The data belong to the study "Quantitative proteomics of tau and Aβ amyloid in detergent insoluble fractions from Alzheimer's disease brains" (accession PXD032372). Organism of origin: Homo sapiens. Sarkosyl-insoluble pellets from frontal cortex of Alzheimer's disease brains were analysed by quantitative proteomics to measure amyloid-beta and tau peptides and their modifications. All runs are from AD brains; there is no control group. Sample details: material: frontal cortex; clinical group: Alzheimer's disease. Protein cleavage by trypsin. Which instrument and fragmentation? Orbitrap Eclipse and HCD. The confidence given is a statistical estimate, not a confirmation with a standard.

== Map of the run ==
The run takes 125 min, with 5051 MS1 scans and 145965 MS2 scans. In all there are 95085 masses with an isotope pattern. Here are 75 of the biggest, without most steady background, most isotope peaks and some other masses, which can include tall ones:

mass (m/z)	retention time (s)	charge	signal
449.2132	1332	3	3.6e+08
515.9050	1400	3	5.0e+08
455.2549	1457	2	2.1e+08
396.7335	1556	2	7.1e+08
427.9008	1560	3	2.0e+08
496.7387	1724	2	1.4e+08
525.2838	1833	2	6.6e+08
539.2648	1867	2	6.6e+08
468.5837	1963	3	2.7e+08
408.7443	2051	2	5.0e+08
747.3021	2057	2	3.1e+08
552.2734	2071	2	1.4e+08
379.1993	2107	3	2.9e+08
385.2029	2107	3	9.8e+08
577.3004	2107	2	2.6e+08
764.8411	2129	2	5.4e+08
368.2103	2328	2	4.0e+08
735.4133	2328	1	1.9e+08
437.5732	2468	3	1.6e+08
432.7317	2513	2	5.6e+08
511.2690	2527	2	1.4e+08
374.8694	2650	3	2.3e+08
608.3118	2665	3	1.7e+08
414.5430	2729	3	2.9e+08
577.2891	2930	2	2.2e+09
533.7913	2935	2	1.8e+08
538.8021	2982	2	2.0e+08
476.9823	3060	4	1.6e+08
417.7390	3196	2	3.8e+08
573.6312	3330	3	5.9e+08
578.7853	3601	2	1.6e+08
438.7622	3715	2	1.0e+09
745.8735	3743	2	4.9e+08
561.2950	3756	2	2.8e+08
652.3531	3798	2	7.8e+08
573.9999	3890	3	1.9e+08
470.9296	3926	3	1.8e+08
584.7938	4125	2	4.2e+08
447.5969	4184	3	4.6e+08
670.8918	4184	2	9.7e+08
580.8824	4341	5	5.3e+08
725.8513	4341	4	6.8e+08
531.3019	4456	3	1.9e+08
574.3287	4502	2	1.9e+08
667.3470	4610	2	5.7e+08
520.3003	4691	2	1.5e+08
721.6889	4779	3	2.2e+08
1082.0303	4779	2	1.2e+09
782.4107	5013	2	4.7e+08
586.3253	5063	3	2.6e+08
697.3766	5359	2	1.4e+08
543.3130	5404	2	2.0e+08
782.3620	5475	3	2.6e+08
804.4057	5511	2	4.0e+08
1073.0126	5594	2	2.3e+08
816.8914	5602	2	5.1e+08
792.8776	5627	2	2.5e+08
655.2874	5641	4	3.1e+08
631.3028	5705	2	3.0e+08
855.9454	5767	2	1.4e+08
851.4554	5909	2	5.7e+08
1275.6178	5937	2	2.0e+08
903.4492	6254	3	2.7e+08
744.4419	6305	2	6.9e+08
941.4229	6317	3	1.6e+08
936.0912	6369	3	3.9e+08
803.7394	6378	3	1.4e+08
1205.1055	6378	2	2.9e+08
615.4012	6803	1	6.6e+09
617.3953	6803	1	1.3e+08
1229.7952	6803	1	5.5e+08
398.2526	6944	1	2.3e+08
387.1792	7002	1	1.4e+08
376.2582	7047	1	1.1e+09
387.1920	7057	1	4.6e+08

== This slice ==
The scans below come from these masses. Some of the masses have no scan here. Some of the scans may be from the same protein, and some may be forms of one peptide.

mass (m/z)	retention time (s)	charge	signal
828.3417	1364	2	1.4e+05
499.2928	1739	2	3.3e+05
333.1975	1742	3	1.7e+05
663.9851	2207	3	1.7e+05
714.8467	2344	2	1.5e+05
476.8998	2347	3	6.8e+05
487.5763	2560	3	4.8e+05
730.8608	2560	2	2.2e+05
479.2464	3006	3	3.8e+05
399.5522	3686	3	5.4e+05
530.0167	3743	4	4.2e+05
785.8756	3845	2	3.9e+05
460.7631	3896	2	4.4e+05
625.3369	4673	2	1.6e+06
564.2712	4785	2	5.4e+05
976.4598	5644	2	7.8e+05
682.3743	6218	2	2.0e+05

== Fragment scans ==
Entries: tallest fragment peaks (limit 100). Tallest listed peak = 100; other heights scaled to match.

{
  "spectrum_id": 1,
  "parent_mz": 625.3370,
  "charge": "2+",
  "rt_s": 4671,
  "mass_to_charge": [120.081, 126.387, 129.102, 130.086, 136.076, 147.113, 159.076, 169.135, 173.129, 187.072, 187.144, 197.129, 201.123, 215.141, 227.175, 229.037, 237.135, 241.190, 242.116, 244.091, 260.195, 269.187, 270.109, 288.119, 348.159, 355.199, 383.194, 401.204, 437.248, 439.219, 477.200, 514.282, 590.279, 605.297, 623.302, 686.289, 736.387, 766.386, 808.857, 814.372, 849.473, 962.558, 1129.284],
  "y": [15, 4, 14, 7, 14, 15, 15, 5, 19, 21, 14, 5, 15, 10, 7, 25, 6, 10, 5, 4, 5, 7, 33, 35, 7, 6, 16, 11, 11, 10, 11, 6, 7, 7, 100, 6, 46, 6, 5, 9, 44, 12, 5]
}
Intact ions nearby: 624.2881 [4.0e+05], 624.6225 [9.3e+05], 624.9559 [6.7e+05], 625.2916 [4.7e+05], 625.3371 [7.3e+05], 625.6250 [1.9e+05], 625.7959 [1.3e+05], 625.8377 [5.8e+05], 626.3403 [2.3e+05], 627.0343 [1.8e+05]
Assignment: DATLLLPSYEK, confident
Peaks accounted for: y1-H2O+ (129.102), y1-NH3+ (130.086), Imm-Y (136.076), y1+ (147.113), a2+ (159.076), b2+ (187.072), internal-TL-CO (187.144), internal-TL-H2O (197.129), internal-TL (215.141), internal-LL (227.175), b3-H2O+ (270.109), b3+ (288.119), b4-H2O+ (383.194), b4+ (401.204), y3+ (439.219), internal-PSYE (477.200), y5-H2O+ (605.297), y5+ (623.302), y6+ (736.387), y7+ (849.473), y8+ (962.558)

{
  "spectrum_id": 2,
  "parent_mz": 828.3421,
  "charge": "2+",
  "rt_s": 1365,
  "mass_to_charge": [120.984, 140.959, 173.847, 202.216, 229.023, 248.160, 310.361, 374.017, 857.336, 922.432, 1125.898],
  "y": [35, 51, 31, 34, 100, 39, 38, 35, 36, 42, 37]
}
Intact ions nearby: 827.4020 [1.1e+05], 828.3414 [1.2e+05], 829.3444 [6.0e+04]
Assignment: YGESC(cam)HGC(cam)SEQITK, tentative
Peaks accounted for: y2+ (248.160), y8+ (922.432)

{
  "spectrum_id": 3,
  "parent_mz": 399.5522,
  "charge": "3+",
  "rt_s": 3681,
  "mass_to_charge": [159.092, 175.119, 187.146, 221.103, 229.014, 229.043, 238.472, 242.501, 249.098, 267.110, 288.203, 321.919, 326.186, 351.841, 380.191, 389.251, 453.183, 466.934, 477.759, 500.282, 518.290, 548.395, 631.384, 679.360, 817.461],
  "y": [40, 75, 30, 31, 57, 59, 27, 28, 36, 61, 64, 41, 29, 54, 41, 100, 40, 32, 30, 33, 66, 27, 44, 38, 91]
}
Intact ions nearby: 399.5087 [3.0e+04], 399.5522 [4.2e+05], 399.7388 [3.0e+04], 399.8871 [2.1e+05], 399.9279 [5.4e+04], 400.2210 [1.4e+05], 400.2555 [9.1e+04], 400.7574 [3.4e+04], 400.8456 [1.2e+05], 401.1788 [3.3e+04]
Assignment: LEHWLETLR, confident
Peaks accounted for: Imm-W (159.092), y1+ (175.119), internal-EH-H2O (249.098), internal-EH (267.110), y2+ (288.203), b3+ (380.191), y3+ (389.251), y7++ (477.759), y4-H2O+ (500.282), y4+ (518.290), y5+ (631.384), b5+ (679.360), y6+ (817.461)

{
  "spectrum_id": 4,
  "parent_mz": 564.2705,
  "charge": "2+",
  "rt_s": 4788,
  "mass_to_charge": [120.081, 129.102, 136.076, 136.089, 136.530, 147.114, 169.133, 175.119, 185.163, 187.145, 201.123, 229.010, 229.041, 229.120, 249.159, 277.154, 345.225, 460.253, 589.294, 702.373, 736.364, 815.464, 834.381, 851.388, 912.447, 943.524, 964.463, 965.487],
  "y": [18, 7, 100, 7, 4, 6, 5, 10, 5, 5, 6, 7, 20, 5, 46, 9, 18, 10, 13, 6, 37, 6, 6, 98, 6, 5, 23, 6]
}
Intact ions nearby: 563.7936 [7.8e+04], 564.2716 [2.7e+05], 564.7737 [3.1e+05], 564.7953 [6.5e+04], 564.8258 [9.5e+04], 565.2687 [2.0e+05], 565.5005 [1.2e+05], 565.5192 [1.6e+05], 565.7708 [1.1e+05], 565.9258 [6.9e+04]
Assignment: YLDFEDLGR, confident
Peaks accounted for: Imm-F (120.081), Imm-Y (136.076), y1+ (175.119), internal-LD-CO (201.123), internal-LD (229.120), a2+ (249.159), b2+ (277.154), y3+ (345.225), y4+ (460.253), y5+ (589.294), y6+ (736.364), y7+ (851.388), y8+ (964.463)

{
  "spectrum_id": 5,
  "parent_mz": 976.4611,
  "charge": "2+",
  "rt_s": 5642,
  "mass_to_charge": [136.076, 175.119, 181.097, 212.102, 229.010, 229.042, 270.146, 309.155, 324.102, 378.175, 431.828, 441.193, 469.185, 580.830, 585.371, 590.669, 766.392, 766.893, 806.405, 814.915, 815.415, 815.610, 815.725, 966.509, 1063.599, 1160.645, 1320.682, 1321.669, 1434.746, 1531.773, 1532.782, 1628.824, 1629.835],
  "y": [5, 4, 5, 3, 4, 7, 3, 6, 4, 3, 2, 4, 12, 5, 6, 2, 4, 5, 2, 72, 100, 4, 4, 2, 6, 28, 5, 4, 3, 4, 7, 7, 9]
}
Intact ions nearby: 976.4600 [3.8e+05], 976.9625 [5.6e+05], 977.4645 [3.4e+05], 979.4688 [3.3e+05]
Assignment: YC(cam)PPNC(cam)PPSFFPITVR, confident
Peaks accounted for: Imm-Y (136.076), y1+ (175.119), internal-PN (212.102), internal-PPN (309.155), b2+ (324.102), internal-C(cam)PPN (469.185), y10++ (580.830), y5+ (585.371), y13++ (766.392), y13++ isotope (766.893), y14-NH3++ (806.405), y14++ (814.915), y14++ isotope (815.415), y9+ (1063.599), y10+ (1160.645), y11+ (1320.682), y13+ (1531.773), y14+ (1628.824), y14+ isotope (1629.835)

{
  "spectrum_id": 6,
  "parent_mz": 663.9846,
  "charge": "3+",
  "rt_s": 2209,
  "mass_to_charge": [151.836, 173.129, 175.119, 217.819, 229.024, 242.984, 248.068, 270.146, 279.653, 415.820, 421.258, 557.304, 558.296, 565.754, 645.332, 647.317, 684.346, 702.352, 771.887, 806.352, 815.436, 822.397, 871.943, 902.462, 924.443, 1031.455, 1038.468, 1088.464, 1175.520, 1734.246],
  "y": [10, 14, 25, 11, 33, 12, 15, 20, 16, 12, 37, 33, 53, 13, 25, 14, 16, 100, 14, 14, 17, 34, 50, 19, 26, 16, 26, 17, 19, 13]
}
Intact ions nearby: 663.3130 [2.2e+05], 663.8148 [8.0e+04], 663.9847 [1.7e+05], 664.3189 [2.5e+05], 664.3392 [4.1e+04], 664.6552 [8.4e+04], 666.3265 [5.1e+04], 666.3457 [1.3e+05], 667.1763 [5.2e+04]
Assignment: SC(cam)SIDRSPGAGSLGSPASQR, confident
Peaks accounted for: y1+ (175.119), b2+ (248.068), y5++ (279.653), y5+ (558.296), y6+ (645.332), y7-H2O+ (684.346), y7+ (702.352), y16++ (771.887), b7+ (806.352), y8+ (815.436), y18++ (871.943), y9+ (902.462), b10+ (1031.455), b11+ (1088.464), b12+ (1175.520)

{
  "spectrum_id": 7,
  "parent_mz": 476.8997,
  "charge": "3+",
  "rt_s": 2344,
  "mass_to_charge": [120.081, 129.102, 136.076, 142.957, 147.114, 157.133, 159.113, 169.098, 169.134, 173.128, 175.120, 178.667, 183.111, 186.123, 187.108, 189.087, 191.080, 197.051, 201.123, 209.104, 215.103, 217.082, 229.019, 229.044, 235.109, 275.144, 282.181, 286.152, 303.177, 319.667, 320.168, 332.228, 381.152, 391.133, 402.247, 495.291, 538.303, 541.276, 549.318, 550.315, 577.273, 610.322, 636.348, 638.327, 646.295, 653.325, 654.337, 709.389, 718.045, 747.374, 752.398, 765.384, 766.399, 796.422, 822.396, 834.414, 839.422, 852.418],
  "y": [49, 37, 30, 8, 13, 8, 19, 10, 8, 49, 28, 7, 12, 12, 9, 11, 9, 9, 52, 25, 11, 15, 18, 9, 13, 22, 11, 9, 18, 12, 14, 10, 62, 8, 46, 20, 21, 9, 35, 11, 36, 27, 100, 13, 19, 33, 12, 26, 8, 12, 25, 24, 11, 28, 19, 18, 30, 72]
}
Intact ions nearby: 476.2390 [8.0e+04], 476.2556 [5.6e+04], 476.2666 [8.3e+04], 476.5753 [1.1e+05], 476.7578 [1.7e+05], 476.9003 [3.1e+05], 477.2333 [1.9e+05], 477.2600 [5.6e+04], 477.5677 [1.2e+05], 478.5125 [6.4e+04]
Assignment: AHGDPVSESFVQR, confident
Peaks accounted for: Imm-F (120.081), internal-VS-CO (159.113), internal-VS-H2O (169.098), y1+ (175.120), internal-VS (187.108), internal-SE-CO (189.087), b4++ (191.080), b2+ (209.104), internal-SE (217.082), internal-SF (235.109), y2-NH3+ (286.152), y2+ (303.177), b4+ (381.152), y3+ (402.247), y4+ (549.318), b6+ (577.273), y5+ (636.348), b7-H2O+ (646.295), y6-H2O+ (747.374), y6+ (765.384), y7-H2O+ (834.414), y7+ (852.418)

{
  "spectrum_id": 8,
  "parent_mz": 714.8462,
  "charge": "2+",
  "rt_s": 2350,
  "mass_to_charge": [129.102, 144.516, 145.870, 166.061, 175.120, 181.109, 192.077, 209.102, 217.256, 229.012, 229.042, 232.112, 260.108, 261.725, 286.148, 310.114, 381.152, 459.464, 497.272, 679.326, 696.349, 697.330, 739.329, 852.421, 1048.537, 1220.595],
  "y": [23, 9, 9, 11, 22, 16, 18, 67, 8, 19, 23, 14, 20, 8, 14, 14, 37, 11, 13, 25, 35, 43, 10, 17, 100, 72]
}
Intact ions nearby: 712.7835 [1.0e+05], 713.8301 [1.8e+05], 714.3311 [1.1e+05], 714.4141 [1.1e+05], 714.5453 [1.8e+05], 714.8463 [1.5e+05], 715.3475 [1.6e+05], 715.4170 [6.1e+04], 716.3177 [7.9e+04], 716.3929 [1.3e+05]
The same neutral mass as scan 7, in a different charge state and at about the same time. Recurring here: scan 7's b2+, b4+, y1+ and y7+.
Assignment: AHGDPVSESFVQR, fairly confident
Peaks accounted for: y1+ (175.120), a2+ (181.109), b2+ (209.102), y2-NH3+ (286.148), internal-HGD (310.114), b4+ (381.152), y12++ (679.326), y7+ (852.421), y9+ (1048.537), y11+ (1220.595)

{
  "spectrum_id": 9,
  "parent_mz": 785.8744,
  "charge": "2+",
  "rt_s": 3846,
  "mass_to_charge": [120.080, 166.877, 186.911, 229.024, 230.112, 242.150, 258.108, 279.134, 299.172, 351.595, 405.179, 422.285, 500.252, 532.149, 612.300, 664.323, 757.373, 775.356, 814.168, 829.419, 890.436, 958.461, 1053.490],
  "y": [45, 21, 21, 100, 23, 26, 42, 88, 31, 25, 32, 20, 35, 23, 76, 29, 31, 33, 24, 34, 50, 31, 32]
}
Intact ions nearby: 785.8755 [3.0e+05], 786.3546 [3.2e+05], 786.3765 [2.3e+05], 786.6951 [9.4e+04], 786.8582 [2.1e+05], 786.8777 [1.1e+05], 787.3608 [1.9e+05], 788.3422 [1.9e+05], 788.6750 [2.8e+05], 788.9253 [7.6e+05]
Assignment: QEFIYPEKQEPY, confident
Peaks accounted for: Imm-F (120.080), a2+ (230.112), b2+ (258.108), y2+ (279.134), b3+ (405.179), b4-H2O+ (500.252), internal-PEKQE (612.300), y5+ (664.323), y6-H2O+ (775.356), y7+ (890.436), y8+ (1053.490)

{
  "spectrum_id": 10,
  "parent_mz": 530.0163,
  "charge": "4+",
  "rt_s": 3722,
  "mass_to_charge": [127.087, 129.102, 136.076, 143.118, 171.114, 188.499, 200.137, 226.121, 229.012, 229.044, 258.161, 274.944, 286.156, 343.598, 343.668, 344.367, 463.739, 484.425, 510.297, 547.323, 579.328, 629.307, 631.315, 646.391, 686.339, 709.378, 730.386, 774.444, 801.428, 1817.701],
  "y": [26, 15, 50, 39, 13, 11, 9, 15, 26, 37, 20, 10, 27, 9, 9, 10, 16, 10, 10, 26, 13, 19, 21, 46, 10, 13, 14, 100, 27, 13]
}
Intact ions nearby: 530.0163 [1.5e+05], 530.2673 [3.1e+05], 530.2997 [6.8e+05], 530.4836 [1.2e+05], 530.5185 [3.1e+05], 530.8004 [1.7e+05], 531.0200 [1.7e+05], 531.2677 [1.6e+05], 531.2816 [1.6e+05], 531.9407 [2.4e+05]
Assignment: AVDRPM(ox)LPQEYAVEAHFK, fairly confident
Peaks accounted for: y1-H2O+ (129.102), Imm-Y (136.076), a2+ (143.118), b2+ (171.114), b6++ (343.668), y5+ (631.315), b6+ (686.339), y6+ (730.386), y7+ (801.428)

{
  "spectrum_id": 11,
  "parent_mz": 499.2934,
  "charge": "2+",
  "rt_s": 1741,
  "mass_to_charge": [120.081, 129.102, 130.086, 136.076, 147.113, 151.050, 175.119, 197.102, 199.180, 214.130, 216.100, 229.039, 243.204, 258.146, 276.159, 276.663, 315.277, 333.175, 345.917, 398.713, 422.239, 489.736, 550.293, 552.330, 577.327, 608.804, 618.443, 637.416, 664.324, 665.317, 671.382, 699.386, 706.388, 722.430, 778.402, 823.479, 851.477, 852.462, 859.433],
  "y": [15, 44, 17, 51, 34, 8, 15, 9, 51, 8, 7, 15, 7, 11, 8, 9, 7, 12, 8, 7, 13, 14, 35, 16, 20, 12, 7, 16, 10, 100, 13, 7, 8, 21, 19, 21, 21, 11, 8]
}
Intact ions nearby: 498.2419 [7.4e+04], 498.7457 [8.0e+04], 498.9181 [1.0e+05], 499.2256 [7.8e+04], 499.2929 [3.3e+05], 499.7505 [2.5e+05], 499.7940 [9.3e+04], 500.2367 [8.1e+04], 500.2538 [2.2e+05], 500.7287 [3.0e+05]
Assignment: GRLPQLGEK, confident
Peaks accounted for: y1-H2O+ (129.102), y1-NH3+ (130.086), y1+ (147.113), b2-NH3+ (197.102), b2+ (214.130), y2-H2O+ (258.146), y2+ (276.159), b5++ (276.663), y3+ (333.175), b5+ (552.330), y6+ (671.382), b7+ (722.430), a8+ (823.479), b8+ (851.477)

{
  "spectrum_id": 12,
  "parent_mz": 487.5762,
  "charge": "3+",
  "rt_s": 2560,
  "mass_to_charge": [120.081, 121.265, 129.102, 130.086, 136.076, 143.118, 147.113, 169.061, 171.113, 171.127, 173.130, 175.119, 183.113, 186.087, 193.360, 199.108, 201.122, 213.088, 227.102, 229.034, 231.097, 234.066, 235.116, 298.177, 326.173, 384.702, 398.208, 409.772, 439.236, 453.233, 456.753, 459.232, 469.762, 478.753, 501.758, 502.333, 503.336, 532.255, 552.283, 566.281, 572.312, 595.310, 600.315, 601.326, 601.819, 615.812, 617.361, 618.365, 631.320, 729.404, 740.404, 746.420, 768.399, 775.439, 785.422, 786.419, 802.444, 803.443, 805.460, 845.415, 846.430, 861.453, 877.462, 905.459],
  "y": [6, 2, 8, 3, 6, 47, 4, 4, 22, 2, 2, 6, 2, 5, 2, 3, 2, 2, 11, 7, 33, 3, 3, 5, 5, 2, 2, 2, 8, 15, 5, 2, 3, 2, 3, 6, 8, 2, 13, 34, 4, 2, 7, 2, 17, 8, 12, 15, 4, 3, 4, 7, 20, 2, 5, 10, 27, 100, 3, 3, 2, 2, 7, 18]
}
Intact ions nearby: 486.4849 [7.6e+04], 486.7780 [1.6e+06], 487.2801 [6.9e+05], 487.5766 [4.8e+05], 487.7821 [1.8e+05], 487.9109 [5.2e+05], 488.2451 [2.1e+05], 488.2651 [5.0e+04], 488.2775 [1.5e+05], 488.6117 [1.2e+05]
Assignment: RGESGLPAHPEVPD, fairly confident
Peaks accounted for: y2-H2O+ (213.088), y2+ (231.097), internal-PEV (326.173), b8++ (384.702), b9++ (453.233), b10++ (501.758), internal-PAHPE (532.255), b11++ (566.281), a6+ (572.312), b6+ (600.315), b12++ (615.812), internal-PAHPEV (631.320), a8+ (740.404), b8+ (768.399), a9+ (877.462), b9+ (905.459)

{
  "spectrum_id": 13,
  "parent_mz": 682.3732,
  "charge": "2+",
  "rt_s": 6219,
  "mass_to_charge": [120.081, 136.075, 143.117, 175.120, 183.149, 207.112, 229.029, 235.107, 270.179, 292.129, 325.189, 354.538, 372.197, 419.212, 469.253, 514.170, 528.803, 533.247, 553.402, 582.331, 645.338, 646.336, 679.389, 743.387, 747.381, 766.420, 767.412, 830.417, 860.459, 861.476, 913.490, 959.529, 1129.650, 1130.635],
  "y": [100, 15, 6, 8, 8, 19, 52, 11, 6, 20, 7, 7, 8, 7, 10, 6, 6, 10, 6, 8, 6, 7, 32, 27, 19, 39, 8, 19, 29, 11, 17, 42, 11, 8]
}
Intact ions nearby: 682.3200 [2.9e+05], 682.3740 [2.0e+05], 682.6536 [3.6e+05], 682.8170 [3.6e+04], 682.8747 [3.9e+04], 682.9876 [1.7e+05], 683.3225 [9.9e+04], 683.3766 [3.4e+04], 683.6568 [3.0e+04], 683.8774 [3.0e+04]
Assignment: SFGIVLC(cam)EIIGR, confident
Peaks accounted for: Imm-F (120.081), y1+ (175.120), a2+ (207.112), b2+ (235.107), internal-GIV (270.179), b3+ (292.129), y6+ (747.381), y7+ (860.459), y8+ (959.529), y10+ (1129.650)

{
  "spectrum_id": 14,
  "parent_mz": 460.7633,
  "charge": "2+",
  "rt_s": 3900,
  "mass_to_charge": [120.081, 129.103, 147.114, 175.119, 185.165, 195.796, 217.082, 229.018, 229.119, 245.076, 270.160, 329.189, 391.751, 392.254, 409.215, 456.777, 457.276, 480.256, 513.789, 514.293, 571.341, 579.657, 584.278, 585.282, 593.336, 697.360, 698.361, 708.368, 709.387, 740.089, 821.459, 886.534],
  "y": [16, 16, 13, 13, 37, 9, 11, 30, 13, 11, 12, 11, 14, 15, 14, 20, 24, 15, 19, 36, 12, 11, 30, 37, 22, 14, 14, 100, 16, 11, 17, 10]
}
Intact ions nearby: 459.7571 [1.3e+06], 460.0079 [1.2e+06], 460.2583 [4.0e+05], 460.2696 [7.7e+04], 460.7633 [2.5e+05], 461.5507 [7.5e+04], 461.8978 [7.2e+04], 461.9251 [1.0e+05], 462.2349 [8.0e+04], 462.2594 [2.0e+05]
Assignment: VIDLAFSR, confident
Peaks accounted for: Imm-F (120.081), y1+ (175.119), a2+ (185.165), y3+ (409.215), y4+ (480.256), y5+ (593.336), y6+ (708.368), y7+ (821.459)

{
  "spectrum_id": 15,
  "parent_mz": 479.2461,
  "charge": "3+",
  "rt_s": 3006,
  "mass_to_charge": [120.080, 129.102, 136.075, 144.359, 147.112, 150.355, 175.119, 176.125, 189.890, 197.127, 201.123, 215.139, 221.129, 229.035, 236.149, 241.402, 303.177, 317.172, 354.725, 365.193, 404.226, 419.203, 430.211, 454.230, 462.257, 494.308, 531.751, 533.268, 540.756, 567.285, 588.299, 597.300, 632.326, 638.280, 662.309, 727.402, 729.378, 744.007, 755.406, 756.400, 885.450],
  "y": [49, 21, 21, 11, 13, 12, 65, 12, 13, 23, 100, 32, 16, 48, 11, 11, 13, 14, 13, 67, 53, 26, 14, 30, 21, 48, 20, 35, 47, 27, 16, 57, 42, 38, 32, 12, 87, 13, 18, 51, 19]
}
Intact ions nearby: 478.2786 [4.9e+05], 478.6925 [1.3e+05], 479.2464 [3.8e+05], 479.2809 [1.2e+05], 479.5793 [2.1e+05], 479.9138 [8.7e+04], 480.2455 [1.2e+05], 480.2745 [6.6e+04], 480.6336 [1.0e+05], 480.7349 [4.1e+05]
Assignment: ELIRFDEETQR, confident
Peaks accounted for: Imm-F (120.080), y1+ (175.119), y1+ isotope (176.125), a2+ (215.139), y2+ (303.177), y3+ (404.226), internal-RFD (419.203), b4-H2O+ (494.308), y8-H2O++ (531.751), y4+ (533.268), y8++ (540.756), y9-H2O++ (588.299), y9++ (597.300), y5+ (662.309), b6-H2O+ (756.400), b7-H2O+ (885.450)

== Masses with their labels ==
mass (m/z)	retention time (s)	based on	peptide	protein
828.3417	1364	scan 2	YGESC(cam)HGC(cam)SEQITK (uncertain)	LIMK1, if the peptide is right
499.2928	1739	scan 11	GRLPQLGEK	CCAR2
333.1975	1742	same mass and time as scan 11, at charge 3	GRLPQLGEK	CCAR2
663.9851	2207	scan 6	SC(cam)SIDRSPGAGSLGSPASQR	LIMK1
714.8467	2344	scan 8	AHGDPVSESFVQR	EGFL7
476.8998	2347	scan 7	AHGDPVSESFVQR	EGFL7
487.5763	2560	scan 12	RGESGLPAHPEVPD	LIMK1
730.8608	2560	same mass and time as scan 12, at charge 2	RGESGLPAHPEVPD	LIMK1
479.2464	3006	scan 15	ELIRFDEETQR	LIMK1
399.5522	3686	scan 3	LEHWLETLR	LIMK1
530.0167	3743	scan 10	AVDRPM(ox)LPQEYAVEAHFK	ADAP1
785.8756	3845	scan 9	QEFIYPEKQEPY	ADAP1
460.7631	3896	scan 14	VIDLAFSR	CYP46A1
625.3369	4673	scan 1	DATLLLPSYEK	DTX3
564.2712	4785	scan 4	YLDFEDLGR	CYP46A1
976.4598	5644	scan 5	YC(cam)PPNC(cam)PPSFFPITVR	LIMK1
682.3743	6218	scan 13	SFGIVLC(cam)EIIGR	LIMK1

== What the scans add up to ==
- Scans 3, 5, 6, 12, 13 and 15: 6 peptides of LIM domain kinase 1 (LIMK1, P53667). These scans cover residues 296-315, 369-379, 534-545, 570-585, 600-608 and 634-647 of its 647 residues. Scan 2 may belong here too.
- Scans 4 and 14: 2 peptides of Cholesterol 24-hydroxylase (CYP46A1, Q9Y6A2). These scans cover residues 140-147 and 341-349 of its 500 residues.
- Scans 9 and 10: 2 peptides of Arf-GAP with dual PH domain-containing protein 1 (ADAP1, O75689). These scans cover residues 116-127 and 354-371 of its 374 residues.